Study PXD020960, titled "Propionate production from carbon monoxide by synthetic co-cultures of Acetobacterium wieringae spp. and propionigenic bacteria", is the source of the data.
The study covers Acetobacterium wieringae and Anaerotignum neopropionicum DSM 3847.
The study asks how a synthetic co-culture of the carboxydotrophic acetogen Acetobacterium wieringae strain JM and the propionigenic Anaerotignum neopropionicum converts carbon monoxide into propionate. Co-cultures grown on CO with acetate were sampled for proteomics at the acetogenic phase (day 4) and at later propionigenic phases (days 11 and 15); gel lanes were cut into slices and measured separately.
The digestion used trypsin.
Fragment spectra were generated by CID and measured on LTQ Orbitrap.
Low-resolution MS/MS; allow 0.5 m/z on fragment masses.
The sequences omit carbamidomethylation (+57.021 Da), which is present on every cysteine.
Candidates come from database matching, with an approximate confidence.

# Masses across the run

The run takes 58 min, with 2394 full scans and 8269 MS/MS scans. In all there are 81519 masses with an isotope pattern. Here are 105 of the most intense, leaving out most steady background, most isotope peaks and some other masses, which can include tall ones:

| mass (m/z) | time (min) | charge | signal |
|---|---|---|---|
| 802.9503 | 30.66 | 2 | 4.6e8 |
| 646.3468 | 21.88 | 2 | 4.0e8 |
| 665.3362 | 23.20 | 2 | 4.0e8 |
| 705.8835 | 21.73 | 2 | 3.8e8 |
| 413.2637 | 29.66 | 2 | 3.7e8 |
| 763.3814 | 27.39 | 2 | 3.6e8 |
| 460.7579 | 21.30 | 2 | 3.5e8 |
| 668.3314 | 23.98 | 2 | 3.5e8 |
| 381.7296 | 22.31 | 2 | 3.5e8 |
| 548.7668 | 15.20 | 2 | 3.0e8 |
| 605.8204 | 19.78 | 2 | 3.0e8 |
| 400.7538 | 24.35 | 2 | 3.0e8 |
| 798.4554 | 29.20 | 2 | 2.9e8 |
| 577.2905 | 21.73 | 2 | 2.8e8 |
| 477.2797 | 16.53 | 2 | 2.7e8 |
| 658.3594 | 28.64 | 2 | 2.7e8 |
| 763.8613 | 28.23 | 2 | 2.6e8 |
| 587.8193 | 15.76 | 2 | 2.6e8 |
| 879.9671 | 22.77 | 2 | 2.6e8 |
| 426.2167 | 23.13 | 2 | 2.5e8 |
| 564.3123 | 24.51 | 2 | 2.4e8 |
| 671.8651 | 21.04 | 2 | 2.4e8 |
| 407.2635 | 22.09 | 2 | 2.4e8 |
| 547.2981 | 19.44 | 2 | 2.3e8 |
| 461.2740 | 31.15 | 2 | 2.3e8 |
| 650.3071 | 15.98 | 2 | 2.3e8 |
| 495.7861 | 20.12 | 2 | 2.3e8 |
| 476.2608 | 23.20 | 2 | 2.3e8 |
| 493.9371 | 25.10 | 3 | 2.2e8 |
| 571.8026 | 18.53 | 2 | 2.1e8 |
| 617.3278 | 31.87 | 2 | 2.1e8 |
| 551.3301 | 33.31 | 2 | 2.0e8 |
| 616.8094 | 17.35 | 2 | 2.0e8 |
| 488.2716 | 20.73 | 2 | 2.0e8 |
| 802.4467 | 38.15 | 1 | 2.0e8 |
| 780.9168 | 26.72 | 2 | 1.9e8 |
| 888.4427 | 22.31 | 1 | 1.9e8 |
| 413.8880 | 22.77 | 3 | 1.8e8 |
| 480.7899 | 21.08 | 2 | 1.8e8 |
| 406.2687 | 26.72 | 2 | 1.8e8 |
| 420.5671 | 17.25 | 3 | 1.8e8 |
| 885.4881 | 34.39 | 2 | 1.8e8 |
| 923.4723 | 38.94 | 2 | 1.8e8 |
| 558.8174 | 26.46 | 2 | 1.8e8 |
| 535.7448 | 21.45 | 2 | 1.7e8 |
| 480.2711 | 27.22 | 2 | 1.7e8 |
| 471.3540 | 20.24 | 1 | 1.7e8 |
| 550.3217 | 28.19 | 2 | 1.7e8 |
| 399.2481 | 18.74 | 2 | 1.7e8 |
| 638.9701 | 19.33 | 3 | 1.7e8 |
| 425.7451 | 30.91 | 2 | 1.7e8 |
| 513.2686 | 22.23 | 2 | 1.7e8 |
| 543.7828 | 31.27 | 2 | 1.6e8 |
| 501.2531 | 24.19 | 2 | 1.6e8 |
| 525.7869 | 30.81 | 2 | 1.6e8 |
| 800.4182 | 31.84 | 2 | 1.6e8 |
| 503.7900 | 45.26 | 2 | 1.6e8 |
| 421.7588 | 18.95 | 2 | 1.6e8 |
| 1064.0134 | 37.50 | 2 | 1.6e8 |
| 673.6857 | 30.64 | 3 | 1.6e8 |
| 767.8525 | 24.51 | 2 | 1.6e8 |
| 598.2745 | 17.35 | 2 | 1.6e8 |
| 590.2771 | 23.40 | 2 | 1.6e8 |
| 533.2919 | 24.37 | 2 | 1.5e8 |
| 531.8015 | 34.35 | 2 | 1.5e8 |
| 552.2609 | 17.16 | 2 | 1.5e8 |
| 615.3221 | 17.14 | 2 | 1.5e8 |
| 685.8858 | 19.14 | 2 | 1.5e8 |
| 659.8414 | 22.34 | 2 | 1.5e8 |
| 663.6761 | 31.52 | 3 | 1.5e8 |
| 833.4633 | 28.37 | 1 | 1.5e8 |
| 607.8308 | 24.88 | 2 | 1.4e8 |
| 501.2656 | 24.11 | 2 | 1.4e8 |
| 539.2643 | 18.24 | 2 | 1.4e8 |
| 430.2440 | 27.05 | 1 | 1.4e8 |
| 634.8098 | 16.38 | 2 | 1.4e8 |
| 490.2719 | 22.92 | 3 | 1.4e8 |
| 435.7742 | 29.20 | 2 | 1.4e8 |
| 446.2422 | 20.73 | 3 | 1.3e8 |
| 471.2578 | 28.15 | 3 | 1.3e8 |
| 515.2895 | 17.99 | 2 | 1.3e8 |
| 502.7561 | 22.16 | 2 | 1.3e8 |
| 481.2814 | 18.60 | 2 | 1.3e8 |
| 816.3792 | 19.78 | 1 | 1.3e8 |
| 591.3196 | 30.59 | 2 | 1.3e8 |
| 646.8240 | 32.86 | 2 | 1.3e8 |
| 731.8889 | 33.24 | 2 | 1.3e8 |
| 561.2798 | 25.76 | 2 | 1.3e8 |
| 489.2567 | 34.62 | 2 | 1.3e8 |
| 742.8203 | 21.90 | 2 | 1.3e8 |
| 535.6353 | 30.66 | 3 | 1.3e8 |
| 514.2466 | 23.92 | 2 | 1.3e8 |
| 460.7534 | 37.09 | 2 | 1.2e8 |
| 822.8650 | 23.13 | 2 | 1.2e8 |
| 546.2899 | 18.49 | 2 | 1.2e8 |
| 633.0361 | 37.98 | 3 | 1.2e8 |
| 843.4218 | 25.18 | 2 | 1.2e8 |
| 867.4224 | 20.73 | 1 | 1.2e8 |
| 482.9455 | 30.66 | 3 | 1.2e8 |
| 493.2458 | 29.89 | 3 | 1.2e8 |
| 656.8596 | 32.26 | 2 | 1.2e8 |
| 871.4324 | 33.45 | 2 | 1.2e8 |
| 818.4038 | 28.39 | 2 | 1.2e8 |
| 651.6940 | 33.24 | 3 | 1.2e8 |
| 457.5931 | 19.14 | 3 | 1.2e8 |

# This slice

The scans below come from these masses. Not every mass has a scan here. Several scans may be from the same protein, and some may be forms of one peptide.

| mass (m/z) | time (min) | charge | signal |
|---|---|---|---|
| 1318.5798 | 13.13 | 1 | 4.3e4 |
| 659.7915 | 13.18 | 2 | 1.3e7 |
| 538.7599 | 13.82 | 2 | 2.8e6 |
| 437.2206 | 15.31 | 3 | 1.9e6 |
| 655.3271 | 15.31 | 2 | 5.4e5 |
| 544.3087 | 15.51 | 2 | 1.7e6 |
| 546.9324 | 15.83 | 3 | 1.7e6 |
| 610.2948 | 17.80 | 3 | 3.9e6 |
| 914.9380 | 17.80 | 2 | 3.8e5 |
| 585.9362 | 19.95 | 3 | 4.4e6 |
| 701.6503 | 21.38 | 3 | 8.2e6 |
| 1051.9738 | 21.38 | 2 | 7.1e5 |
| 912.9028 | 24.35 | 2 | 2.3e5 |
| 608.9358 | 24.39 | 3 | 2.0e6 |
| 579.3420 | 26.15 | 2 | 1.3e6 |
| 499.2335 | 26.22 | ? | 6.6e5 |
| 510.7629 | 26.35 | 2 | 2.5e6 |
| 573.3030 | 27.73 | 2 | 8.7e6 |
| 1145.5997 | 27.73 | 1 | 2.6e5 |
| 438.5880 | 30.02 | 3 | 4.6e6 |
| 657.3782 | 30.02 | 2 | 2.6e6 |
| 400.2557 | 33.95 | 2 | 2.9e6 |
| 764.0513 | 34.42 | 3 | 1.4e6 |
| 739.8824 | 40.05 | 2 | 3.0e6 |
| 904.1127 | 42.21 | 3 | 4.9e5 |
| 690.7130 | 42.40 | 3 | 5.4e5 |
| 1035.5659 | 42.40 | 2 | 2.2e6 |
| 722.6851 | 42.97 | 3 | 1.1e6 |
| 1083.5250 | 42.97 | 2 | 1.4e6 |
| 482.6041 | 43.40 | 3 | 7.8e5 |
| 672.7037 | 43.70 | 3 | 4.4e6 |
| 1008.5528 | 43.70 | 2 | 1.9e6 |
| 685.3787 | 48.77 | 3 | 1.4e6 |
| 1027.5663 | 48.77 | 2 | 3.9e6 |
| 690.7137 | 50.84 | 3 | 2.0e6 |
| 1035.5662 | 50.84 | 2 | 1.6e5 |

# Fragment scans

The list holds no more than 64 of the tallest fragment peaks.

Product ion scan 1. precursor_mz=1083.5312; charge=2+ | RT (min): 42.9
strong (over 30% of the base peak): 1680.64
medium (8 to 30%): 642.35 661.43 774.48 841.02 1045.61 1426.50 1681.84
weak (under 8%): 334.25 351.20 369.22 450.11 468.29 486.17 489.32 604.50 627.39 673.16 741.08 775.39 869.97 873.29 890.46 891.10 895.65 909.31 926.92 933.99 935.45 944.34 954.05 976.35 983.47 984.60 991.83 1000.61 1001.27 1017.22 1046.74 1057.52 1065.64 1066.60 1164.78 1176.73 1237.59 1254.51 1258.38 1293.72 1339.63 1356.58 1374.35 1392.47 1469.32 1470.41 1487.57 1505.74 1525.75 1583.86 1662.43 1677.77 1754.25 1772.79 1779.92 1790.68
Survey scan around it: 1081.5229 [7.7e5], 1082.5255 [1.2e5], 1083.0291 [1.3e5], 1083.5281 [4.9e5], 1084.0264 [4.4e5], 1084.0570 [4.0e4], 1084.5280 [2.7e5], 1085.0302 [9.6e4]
Best hit: VTVSVPEDYMGDVIGDINSR (near certain, 99%)
Protein: Elongation factor G (fusA_2, A0A136WDM1, Anaerotignum neopropionicum)
Peak assignments:
- 369.22: b4-H2O
- 468.29: b5-H2O
- 489.32: y4
- 661.43: y6
- 774.48: y7
- 775.39: y7+i
- 841.02: y15^2
- 890.46: y16^2
- 933.99: y17^2
- 983.47: y18^2
- 1045.61: y10
- 1046.74: y10+i
- 1176.73: y11
- 1293.72: b12
- 1339.63: y12
- 1505.74: b14
- 1677.77: b16
- 1680.64: y15
- 1681.84: y15+i
- 1772.79: b17-H2O

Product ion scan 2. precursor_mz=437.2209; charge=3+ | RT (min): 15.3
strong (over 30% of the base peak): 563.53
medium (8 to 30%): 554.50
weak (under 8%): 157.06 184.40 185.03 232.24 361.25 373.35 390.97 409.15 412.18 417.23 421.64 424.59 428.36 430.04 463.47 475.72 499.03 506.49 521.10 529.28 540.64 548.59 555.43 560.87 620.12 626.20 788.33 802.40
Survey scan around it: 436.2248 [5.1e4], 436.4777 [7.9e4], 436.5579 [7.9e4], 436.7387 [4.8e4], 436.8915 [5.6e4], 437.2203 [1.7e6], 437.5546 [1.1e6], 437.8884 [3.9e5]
Best hit: AIEAHLDQAEGR (near certain, 99%)
Protein: Putative gluconeogenesis factor (LNN31_04095, A0ABY6HGE7)
Peak assignments:
- 185.03: b2
- 361.25: y3
- 475.72: b9^2
- 499.03: y9^2
- 554.50: y10-H2O^2
- 563.53: y10^2
- 620.12: y11^2

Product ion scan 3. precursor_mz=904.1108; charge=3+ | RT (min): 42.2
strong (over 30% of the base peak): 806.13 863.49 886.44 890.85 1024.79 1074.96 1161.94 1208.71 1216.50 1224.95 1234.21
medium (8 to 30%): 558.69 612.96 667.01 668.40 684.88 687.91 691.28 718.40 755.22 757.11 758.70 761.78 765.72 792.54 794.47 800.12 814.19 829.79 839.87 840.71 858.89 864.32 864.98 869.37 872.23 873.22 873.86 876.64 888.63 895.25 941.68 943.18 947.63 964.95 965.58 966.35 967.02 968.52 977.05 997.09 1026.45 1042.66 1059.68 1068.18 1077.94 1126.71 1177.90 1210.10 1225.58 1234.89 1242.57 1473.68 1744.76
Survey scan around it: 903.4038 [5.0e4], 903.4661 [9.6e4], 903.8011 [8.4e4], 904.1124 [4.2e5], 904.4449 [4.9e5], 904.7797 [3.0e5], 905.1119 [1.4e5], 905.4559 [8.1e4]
Best hit: FFPIGTDAEHNYEFVNATVGGSIPK (near certain, 99%)
Protein: Elongation factor G (fusA_2, A0A136WDM1, Anaerotignum neopropionicum)
Peak assignments:
- 687.91: b12-H2O^2
- 761.78: b13^2
- 806.13: y23^3
- 941.68: b16^2
- 967.02: y18^2
- 977.05: b17^2
- 1024.79: y19^2
- 1042.66: y11
- 1068.18: b19-H2O^2
- 1074.96: y20^2
- 1177.90: b22^2
- 1208.71: y23^2
- 1234.21: b23^2

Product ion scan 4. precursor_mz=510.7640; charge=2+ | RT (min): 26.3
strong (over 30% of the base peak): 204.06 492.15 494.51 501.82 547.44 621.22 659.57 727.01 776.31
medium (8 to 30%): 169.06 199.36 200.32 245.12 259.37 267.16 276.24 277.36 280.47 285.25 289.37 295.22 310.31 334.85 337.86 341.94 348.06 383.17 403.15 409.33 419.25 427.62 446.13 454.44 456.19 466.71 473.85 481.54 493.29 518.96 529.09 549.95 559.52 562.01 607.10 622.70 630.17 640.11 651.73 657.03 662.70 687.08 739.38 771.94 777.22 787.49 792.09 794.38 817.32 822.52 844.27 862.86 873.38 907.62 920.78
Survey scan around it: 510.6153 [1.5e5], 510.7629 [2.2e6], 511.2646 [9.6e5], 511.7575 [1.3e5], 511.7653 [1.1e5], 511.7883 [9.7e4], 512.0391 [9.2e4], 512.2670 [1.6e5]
Best hit: IMNDPFVGK (likely, 80%); or none of these (long shot, 20%)
Protein: Elongation factor G (fusA_2, A0A136WDM1, Anaerotignum neopropionicum), if the peptide is right
Peak assignments:
- 204.06: y2
- 245.12: b2
- 285.25: y3-H2O
- 454.44: y8^2
- 456.19: b4-H2O
- 501.82: precursor-H2O^2
- 547.44: y5
- 776.31: y7
- 777.22: y7+i
- 817.32: b7
- 907.62: y8

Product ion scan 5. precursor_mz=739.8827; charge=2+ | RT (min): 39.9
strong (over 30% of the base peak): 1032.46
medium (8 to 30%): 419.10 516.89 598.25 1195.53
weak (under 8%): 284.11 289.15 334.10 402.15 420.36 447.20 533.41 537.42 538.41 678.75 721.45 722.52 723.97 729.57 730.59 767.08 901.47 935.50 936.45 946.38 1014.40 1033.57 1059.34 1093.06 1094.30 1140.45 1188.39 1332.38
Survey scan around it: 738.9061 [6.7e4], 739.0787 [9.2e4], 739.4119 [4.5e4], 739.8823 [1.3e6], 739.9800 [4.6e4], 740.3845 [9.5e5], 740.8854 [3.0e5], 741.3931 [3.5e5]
Best hit: LGLYPCELLEGSK (near certain, 99%)
Protein: CTP synthase (pyrG, A0A1F2PN26)
Peak assignments:
- 284.11: b3
- 402.15: y4-H2O
- 419.10: a4
- 420.36: y4
- 447.20: b4
- 516.89: y9^2
- 598.25: y10^2
- 935.50: y8
- 936.45: y8+i
- 946.38: b8
- 1032.46: y9
- 1033.57: y9+i
- 1195.53: y10

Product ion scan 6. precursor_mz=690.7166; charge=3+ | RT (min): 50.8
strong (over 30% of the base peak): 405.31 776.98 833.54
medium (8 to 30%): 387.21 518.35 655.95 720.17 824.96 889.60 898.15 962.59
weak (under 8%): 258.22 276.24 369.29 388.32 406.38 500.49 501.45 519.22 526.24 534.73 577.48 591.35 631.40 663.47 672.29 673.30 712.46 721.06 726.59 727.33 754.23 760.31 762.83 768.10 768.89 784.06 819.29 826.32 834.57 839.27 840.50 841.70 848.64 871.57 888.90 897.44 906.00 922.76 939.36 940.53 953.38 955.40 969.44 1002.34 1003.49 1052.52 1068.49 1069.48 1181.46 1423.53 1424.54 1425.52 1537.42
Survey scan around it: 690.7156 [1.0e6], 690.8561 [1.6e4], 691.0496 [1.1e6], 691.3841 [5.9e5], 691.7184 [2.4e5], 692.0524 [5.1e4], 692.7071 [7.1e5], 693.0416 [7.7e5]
Best hit: LLKNEEIEVIEELLEEK (near certain, 99%)
Protein: Chemotaxis protein CheW (cheW_2, A0A1F2PGC1)
Peak assignments:
- 276.24: y2
- 387.21: y3-H2O
- 388.32: y3-H2O+i
- 405.31: y3
- 406.38: y3+i
- 518.35: y4
- 519.22: y4+i
- 534.73: b9^2
- 591.35: b10^2
- 631.40: y5
- 655.95: b11^2
- 672.29: y11^2
- 720.17: b12^2
- 727.33: b6
- 760.31: y6
- 768.10: b13-H2O^2
- 776.98: b13^2
- 824.96: b14-NH3^2 or b14-H2O^2
- 833.54: b14^2
- 840.50: b7
- 889.60: y7
- 898.15: b15^2
- 922.76: y15^2
- 962.59: b16^2
- 969.44: b8
- 1068.49: b9
- 1069.48: b9+i

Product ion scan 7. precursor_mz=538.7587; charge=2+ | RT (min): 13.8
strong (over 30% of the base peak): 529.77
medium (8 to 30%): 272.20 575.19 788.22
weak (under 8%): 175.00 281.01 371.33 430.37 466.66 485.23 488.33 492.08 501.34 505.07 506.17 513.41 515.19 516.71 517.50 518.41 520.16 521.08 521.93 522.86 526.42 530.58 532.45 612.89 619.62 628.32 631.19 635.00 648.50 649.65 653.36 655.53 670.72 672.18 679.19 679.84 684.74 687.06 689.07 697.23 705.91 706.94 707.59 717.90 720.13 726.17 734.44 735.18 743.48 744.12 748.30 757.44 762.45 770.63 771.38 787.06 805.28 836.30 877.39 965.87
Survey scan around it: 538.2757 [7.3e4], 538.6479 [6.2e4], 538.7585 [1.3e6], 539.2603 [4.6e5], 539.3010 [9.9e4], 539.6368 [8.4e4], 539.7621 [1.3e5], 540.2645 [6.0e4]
Best hit: QADNYNVPR (near certain, 99%)
Protein: Elongation factor G (fusA_2, A0A136WDM1, Anaerotignum neopropionicum)
Peak assignments:
- 272.20: y2
- 371.33: y3
- 485.23: y4
- 529.77: precursor-H2O^2
- 575.19: b5-NH3
- 648.50: y5
- 649.65: y5+i
- 762.45: y6
- 788.22: b7-NH3
- 877.39: y7

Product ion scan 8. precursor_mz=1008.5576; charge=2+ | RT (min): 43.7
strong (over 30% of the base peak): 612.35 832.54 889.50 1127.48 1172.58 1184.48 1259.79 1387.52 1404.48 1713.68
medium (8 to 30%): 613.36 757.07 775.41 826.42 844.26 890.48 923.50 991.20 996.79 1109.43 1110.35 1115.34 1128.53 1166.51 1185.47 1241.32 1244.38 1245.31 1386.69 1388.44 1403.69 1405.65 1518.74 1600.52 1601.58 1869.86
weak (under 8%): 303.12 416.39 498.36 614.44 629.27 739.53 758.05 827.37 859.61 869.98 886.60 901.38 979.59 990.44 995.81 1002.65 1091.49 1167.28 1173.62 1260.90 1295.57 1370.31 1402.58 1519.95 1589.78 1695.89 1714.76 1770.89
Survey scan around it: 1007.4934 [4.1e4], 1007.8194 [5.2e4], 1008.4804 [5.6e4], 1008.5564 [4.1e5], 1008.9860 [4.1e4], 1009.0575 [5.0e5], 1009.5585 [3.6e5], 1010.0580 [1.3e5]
Best hit: GIQQAMQSGILGGYPVLGVK (near certain, 99%)
Protein: Elongation factor G (fusA_2, A0A136WDM1, Anaerotignum neopropionicum)
Peak assignments:
- 303.12: y3
- 416.39: y4
- 612.35: y6
- 613.36: y6+i
- 629.27: b6
- 757.07: b7
- 758.05: b7+i
- 775.41: y7
- 826.42: b8-H2O
- 832.54: y8
- 844.26: b8
- 859.61: y17^2
- 889.50: y9
- 890.48: y9+i
- 901.38: b9
- 923.50: y18^2
- 1002.65: y10
- 1109.43: b11-H2O
- 1110.35: b11-NH3
- 1115.34: y11
- 1127.48: b11
- 1128.53: b11+i
- 1166.51: b12-H2O
- 1172.58: y12
- 1173.62: y12+i
- 1184.48: b12
- 1185.47: b12+i
- 1241.32: b13
- 1259.79: y13
- 1260.90: y13+i
- 1386.69: b14-H2O
- 1387.52: y14
- 1388.44: y14+i
- 1404.48: b14
- 1405.65: b14+i
- 1518.74: y15
- 1589.78: y16
- 1600.52: b16
- 1601.58: b16+i
- 1695.89: b17-H2O
- 1713.68: b17
- 1714.76: b17+i
- 1770.89: b18
- 1869.86: b19

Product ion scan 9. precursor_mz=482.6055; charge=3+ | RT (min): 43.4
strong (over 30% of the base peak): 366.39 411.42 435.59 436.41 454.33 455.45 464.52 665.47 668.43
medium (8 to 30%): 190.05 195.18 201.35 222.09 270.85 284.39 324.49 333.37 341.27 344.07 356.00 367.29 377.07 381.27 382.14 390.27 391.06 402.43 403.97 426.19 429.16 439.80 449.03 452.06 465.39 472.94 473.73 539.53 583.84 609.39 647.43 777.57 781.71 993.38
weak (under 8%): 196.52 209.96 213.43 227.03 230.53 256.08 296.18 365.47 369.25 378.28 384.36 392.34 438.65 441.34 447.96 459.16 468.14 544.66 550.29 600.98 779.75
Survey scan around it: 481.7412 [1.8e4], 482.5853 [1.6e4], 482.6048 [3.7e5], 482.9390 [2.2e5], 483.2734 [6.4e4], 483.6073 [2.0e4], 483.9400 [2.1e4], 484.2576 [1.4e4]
Best hit: KPISLELDDLFR (near certain, 99%)
Protein: Arylamine N-acetyltransferase (nhoA, A0A1F2PMU5)
Peak assignments:
- 333.37: y5^2
- 426.19: b4
- 435.59: y3
- 449.03: b8^2
- 454.33: y7^2
- 539.53: b5
- 550.29: y4
- 647.43: y5-H2O
- 665.47: y5
- 668.43: b6
- 781.71: b7

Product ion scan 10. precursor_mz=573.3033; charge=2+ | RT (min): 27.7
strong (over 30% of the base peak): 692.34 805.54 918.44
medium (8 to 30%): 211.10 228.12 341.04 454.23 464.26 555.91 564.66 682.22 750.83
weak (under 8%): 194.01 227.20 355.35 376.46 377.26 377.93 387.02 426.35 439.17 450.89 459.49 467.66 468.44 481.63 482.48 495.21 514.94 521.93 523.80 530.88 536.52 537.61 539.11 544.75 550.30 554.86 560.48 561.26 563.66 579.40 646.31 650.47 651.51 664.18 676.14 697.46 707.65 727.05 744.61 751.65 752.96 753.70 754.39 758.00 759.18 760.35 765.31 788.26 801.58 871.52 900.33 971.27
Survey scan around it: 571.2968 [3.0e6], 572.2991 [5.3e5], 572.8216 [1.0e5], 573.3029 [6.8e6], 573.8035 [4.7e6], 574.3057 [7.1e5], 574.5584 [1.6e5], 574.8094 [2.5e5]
Best hit: VQLLLDCER (near certain, 99%)
Protein: Chemotaxis protein CheW (cheW_2, A0A1F2PGC1)
Peak assignments:
- 211.10: b2-NH3
- 228.12: b2
- 341.04: b3
- 454.23: b4
- 464.26: y3
- 523.80: y8^2
- 550.30: b5-NH3
- 682.22: b6
- 692.34: y5
- 788.26: y6-NH3
- 805.54: y6
- 918.44: y7

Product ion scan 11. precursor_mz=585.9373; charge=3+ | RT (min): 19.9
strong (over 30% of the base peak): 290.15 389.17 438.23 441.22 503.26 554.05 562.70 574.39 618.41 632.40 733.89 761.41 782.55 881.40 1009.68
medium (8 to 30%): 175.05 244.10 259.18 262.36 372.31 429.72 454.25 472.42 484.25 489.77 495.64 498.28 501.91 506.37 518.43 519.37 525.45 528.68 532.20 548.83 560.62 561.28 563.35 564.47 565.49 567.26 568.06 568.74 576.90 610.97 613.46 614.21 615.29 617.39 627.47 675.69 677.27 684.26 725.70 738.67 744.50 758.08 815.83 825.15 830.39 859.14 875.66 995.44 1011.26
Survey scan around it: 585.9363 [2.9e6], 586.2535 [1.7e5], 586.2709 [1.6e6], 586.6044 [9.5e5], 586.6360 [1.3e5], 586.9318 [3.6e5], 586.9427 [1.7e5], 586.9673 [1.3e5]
Best hit: WIHSEDINEENVDR (near certain, 99%)
Protein: CTP synthase (pyrG, A0A1F2PN26)
Peak assignments:
- 175.05: y1
- 290.15: y2
- 389.17: y3
- 438.23: y7^2
- 441.22: b7^2
- 498.28: b8^2
- 503.26: y4
- 562.70: b9^2
- 618.41: b10-H2O^2
- 627.47: b10^2
- 632.40: y5
- 684.26: b11^2
- 733.89: b12^2
- 761.41: y6
- 782.55: b13-H2O^2
- 881.40: b7
- 995.44: b8

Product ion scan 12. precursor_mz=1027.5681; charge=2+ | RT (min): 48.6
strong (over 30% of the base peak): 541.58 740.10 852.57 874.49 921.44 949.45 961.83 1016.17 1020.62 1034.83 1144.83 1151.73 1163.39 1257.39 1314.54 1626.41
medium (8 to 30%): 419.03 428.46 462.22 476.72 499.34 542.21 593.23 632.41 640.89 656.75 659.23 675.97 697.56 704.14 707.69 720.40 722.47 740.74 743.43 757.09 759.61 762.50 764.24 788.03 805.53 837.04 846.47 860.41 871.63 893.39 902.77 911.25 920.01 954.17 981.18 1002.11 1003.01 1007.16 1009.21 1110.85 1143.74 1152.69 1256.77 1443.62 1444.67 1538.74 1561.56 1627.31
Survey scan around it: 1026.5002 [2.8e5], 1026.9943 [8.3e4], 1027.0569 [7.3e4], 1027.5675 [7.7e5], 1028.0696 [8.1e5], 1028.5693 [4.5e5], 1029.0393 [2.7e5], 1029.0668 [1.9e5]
Best hit: LLDGVIEYMPAPVDIPAIK (near certain, 99%)
Protein: Elongation factor G (fusA_2, A0A136WDM1, Anaerotignum neopropionicum)
Peak assignments:
- 428.46: y4
- 541.58: y5
- 722.47: b7-H2O or y13^2
- 852.57: y8
- 1020.62: y10
- 1151.73: y11
- 1152.69: y11+i
- 1314.54: y12
- 1443.62: y13
- 1444.67: y13+i

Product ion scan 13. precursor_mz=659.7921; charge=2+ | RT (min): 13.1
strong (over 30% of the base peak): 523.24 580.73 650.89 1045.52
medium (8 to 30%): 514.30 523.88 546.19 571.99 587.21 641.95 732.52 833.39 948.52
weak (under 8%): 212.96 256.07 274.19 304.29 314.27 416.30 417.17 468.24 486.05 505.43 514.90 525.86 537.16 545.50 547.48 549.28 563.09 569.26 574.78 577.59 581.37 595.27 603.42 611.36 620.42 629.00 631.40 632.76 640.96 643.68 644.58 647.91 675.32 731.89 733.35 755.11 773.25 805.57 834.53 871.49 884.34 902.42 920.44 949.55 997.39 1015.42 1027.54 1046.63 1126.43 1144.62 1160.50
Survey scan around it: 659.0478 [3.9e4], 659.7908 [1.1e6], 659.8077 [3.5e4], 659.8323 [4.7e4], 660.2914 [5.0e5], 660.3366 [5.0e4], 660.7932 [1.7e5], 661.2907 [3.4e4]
Best hit: GTDPDTGEEIER (near certain, 99%)
Protein: Elongation factor G (fusA_2, A0A136WDM1, Anaerotignum neopropionicum)
Peak assignments:
- 256.07: b3-H2O
- 274.19: b3
- 304.29: y2
- 486.05: b5
- 514.30: y9-H2O^2
- 523.24: y9^2
- 546.19: y4
- 569.26: b6-H2O
- 571.99: y10-H2O^2
- 580.73: y10^2
- 587.21: b6
- 650.89: precursor-H2O^2
- 675.32: y5
- 732.52: y6
- 733.35: y6+i
- 773.25: b8
- 833.39: y7
- 834.53: y7+i
- 902.42: b9
- 948.52: y8
- 949.55: y8+i
- 1015.42: b10
- 1045.52: y9
- 1046.63: y9+i
- 1144.62: b11
- 1160.50: y10

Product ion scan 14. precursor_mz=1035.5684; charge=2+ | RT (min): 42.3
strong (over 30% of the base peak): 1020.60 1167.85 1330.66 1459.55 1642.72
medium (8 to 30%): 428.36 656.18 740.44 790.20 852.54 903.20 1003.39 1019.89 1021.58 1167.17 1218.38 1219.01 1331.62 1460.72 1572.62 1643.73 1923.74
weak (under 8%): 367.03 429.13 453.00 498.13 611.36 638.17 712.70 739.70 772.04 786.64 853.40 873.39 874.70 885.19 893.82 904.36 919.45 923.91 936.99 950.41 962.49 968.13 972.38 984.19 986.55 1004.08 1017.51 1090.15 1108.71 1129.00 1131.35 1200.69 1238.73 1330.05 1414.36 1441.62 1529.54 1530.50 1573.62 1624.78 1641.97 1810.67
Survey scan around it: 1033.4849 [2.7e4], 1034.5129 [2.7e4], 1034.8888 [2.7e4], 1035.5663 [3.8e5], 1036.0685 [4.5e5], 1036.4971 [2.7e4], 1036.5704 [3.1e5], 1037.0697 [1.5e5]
Relative to scan 12, this peptide measures about 16.00 Da heavier. Recurring here: scan 12's y4, y8 and y10. Shifted by that mass: that scan's y11 to 1167.85, y12 to 1330.66, y13 to 1459.55.
Best hit: LLDGVIEYM[Oxidation]PAPVDIPAIK (near certain, 99%)
Protein: Elongation factor G (fusA_2, A0A136WDM1, Anaerotignum neopropionicum)
Peak assignments:
- 428.36: y4
- 498.13: b5
- 611.36: b6
- 638.17: y6-H2O
- 656.18: y6
- 740.44: b7
- 852.54: y8
- 853.40: y8+i
- 885.19: b8-H2O
- 903.20: b8
- 904.36: b8+i
- 1003.39: y10-NH3
- 1020.60: y10
- 1021.58: y10+i
- 1167.85: y11
- 1218.38: b11
- 1330.66: y12
- 1331.62: y12+i
- 1441.62: y13-H2O
- 1459.55: y13
- 1460.72: y13+i
- 1529.54: b14
- 1530.50: b14+i
- 1572.62: y14
- 1573.62: y14+i
- 1624.78: b15-H2O
- 1642.72: b15
- 1643.73: b15+i
- 1810.67: b17
- 1923.74: b18

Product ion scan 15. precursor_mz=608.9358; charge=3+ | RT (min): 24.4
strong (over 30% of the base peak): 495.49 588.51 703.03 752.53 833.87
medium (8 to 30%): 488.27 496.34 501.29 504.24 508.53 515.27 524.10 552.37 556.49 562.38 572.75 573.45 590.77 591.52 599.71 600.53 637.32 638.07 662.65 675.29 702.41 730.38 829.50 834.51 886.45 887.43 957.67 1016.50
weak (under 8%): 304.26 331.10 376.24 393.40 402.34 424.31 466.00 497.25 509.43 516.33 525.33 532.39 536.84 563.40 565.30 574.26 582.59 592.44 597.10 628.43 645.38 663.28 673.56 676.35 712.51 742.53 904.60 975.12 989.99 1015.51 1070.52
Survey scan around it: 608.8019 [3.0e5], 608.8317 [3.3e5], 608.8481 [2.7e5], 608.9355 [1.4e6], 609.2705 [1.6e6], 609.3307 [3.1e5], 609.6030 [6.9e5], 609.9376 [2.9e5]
Best hit: GTYVMEVDHYEPCPK (near certain, 99%)
Protein: Elongation factor G (fusA_2, A0A136WDM1, Anaerotignum neopropionicum)
Peak assignments:
- 466.00: y7^2
- 501.29: y4
- 552.37: b5
- 556.49: y13^3
- 572.75: y9^2
- 637.32: y10^2
- 662.65: b11^2
- 703.03: y11^2
- 752.53: y12^2
- 833.87: y13^2

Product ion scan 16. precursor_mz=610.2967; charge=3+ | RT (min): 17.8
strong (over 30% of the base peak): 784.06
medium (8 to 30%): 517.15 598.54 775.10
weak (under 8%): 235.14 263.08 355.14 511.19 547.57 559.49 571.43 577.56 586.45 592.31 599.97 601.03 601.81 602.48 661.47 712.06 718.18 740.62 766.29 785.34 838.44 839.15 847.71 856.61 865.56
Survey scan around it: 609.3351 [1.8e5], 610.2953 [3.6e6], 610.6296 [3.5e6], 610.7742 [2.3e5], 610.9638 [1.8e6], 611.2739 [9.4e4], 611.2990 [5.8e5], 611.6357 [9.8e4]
Best hit: VYSGTLDSGTYVHNSTK (very likely, 90%)
Protein: Elongation factor G (fusA_2, A0A136WDM1, Anaerotignum neopropionicum)
Peak assignments:
- 235.14: a2
- 263.08: b2
- 517.15: y15-H2O^3
- 547.57: y10^2
- 661.47: y12^2
- 740.62: y14^2
- 775.10: y15-H2O^2
- 784.06: y15^2
- 856.61: y16-H2O^2
- 865.56: y16^2

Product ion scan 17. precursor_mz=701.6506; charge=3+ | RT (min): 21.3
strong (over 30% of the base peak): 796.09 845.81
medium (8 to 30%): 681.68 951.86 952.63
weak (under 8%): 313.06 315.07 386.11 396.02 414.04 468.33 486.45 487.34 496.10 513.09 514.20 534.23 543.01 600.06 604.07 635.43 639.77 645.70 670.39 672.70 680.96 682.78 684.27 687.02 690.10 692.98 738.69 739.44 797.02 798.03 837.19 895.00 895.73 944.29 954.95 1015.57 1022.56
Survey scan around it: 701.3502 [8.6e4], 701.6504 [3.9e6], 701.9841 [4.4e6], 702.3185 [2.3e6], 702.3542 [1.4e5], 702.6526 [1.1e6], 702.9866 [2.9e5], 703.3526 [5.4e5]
Best hit: AENVVDNYNLEEDTQHGR (near certain, 99%)
Protein: Chemotaxis protein CheW (cheW_2, A0A1F2PGC1)
Peak assignments:
- 386.11: a4
- 414.04: b4
- 513.09: b5
- 514.20: b5+i
- 681.68: y11^2
- 738.69: y12^2
- 796.09: y13^2
- 845.81: y14^2
- 895.00: y15^2
- 951.86: y16^2

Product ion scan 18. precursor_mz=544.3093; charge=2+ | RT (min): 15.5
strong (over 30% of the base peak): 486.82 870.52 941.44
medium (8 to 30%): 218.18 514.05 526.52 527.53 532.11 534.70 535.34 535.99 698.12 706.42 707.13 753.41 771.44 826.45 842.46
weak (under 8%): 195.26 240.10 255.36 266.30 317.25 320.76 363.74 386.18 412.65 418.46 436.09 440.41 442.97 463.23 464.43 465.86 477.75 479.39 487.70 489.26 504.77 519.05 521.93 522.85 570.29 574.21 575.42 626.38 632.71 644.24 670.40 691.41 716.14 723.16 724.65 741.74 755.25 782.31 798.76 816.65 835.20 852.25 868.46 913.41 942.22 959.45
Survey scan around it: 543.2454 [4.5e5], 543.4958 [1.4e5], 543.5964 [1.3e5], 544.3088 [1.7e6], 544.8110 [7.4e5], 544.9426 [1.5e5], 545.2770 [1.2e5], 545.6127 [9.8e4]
Best hit: DRLEGVTVAK (near certain, 99%)
Protein: FAD-binding protein (FXB42_16685, A0A5D0WIT0)
Peak assignments:
- 218.18: y2
- 317.25: y3
- 486.82: y9^2
- 535.34: precursor-H2O^2
- 670.40: b6
- 753.41: b7-H2O
- 771.44: b7
- 842.46: a8
- 870.52: b8
- 941.44: b9

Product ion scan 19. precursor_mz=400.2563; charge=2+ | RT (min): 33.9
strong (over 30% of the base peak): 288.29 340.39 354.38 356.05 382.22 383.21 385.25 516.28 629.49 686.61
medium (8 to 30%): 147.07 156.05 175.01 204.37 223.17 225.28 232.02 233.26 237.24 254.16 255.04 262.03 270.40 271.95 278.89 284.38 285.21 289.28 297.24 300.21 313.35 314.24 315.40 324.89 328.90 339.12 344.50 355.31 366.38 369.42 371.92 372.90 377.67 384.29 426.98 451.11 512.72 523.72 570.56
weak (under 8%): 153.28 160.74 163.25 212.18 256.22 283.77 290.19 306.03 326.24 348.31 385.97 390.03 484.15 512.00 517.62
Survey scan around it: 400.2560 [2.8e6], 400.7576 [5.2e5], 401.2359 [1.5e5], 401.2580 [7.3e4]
Best hit: LGLIDLR (very likely, 90%)
Protein: ABC transporter ATP-binding protein (lptB_1, A0A1F2PGZ7)
Peak assignments:
- 153.28: b2-H2O
- 175.01: y1
- 284.38: b3
- 288.29: y2
- 516.28: y4
- 629.49: y5
- 686.61: y6

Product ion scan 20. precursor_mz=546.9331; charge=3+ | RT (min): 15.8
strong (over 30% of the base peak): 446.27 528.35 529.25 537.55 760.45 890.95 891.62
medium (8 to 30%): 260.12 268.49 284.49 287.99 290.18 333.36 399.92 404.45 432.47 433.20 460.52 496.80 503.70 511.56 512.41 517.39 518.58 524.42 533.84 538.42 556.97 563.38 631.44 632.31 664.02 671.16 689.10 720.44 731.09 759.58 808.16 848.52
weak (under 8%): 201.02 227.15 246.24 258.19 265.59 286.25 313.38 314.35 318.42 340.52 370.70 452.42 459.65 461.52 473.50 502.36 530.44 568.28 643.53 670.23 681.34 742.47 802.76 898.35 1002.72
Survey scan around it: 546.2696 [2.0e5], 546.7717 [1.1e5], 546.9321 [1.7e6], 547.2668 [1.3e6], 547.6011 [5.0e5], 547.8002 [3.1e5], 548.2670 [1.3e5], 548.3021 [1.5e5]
Best hit: no confident match

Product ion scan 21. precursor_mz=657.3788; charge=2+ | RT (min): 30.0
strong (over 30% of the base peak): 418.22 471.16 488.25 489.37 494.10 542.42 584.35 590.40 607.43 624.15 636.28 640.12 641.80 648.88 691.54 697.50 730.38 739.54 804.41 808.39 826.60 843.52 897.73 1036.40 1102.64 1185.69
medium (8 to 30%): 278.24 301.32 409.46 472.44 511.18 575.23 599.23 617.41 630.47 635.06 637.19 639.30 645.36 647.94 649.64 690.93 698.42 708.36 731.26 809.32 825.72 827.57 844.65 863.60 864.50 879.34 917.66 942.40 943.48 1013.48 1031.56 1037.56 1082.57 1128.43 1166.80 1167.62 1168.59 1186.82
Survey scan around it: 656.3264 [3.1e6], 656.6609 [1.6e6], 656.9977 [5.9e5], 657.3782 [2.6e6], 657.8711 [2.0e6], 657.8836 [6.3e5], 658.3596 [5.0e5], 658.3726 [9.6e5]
Best hit: KGDAVLLEPIMK (near certain, 99%)
Protein: Elongation factor G (fusA_2, A0A136WDM1, Anaerotignum neopropionicum)
Peak assignments:
- 278.24: y2
- 471.16: b5
- 488.25: y4
- 584.35: b6
- 617.41: y5
- 697.50: b7
- 698.42: b7+i
- 730.38: y6
- 731.26: y6+i
- 826.60: b8
- 827.57: b8+i
- 843.52: y7
- 844.65: y7+i
- 1013.48: y9
- 1167.62: b11
- 1185.69: y11
- 1186.82: y11+i

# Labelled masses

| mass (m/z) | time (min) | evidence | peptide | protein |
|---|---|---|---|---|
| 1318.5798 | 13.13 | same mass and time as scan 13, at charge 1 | GTDPDTGEEIER | Elongation factor G (A0A136WDM1) |
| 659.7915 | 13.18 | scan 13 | GTDPDTGEEIER | Elongation factor G (A0A136WDM1) |
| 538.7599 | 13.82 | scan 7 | QADNYNVPR | Elongation factor G (A0A136WDM1) |
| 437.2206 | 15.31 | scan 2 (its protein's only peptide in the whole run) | AIEAHLDQAEGR | Putative gluconeogenesis factor (A0ABY6HGE7) (rests on one peptide) |
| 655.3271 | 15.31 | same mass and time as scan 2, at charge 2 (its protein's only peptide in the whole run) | AIEAHLDQAEGR | Putative gluconeogenesis factor (A0ABY6HGE7) (rests on one peptide) |
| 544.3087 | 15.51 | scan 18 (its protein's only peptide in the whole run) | DRLEGVTVAK | FAD-binding protein (A0A5D0WIT0) (rests on one peptide) |
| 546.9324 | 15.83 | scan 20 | not assigned | - |
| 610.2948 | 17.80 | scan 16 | VYSGTLDSGTYVHNSTK | Elongation factor G (A0A136WDM1) |
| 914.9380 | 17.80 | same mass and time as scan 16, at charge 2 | VYSGTLDSGTYVHNSTK | Elongation factor G (A0A136WDM1) |
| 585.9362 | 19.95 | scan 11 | WIHSEDINEENVDR | pyrG |
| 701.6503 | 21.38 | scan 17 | AENVVDNYNLEEDTQHGR | Chemotaxis protein CheW (A0A1F2PGC1) |
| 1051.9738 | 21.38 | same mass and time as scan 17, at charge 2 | AENVVDNYNLEEDTQHGR | Chemotaxis protein CheW (A0A1F2PGC1) |
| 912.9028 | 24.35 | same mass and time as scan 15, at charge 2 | GTYVMEVDHYEPCPK | Elongation factor G (A0A136WDM1) |
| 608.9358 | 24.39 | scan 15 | GTYVMEVDHYEPCPK | Elongation factor G (A0A136WDM1) |
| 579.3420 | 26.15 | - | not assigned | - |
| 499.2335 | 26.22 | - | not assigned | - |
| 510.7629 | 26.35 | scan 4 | IMNDPFVGK (uncertain) | Elongation factor G (A0A136WDM1), if the peptide is right |
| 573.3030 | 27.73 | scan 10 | VQLLLDCER | Chemotaxis protein CheW (A0A1F2PGC1) |
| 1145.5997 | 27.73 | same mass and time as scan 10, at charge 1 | VQLLLDCER | Chemotaxis protein CheW (A0A1F2PGC1) |
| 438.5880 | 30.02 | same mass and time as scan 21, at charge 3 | KGDAVLLEPIMK | Elongation factor G (A0A136WDM1) |
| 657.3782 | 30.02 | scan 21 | KGDAVLLEPIMK | Elongation factor G (A0A136WDM1) |
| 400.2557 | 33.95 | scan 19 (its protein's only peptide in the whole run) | LGLIDLR | ABC transporter ATP-binding protein (A0A1F2PGZ7) (rests on one peptide) |
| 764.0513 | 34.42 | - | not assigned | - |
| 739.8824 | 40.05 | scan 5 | LGLYPCELLEGSK | pyrG |
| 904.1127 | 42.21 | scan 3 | FFPIGTDAEHNYEFVNATVGGSIPK | Elongation factor G (A0A136WDM1) |
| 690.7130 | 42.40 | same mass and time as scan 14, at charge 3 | LLDGVIEYM[Oxidation]PAPVDIPAIK | Elongation factor G (A0A136WDM1) |
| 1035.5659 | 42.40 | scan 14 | LLDGVIEYM[Oxidation]PAPVDIPAIK | Elongation factor G (A0A136WDM1) |
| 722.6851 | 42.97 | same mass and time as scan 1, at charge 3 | VTVSVPEDYMGDVIGDINSR | Elongation factor G (A0A136WDM1) |
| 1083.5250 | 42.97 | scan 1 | VTVSVPEDYMGDVIGDINSR | Elongation factor G (A0A136WDM1) |
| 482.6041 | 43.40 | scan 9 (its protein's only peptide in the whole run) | KPISLELDDLFR | nhoA (rests on one peptide) |
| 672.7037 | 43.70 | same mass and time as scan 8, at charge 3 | GIQQAMQSGILGGYPVLGVK | Elongation factor G (A0A136WDM1) |
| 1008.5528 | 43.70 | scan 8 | GIQQAMQSGILGGYPVLGVK | Elongation factor G (A0A136WDM1) |
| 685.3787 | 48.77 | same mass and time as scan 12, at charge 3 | LLDGVIEYMPAPVDIPAIK | Elongation factor G (A0A136WDM1) |
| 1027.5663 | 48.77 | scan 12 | LLDGVIEYMPAPVDIPAIK | Elongation factor G (A0A136WDM1) |
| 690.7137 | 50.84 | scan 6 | LLKNEEIEVIEELLEEK | Chemotaxis protein CheW (A0A1F2PGC1) |
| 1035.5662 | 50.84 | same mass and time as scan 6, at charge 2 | LLKNEEIEVIEELLEEK | Chemotaxis protein CheW (A0A1F2PGC1) |

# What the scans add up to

- Scans 1, 3, 7, 8, 12, 13, 14, 15, 16 and 21: 9 peptides of Elongation factor G (fusA_2, A0A136WDM1, Anaerotignum neopropionicum). These scans cover residues 123-131, 271-301, 330-346, 513-537, 546-565, 597-628 and 668-682 of its 694 residues. Scan 4 may belong here too.
- Scans 5 and 11: 2 peptides of CTP synthase (pyrG, A0A1F2PN26). These scans cover residues 329-342 and 434-446 of its 534 residues.
- Scans 6, 10 and 17: 3 peptides of Chemotaxis protein CheW (cheW_2, A0A1F2PGC1). These scans cover residues 2-19 and 142-167 of its 167 residues.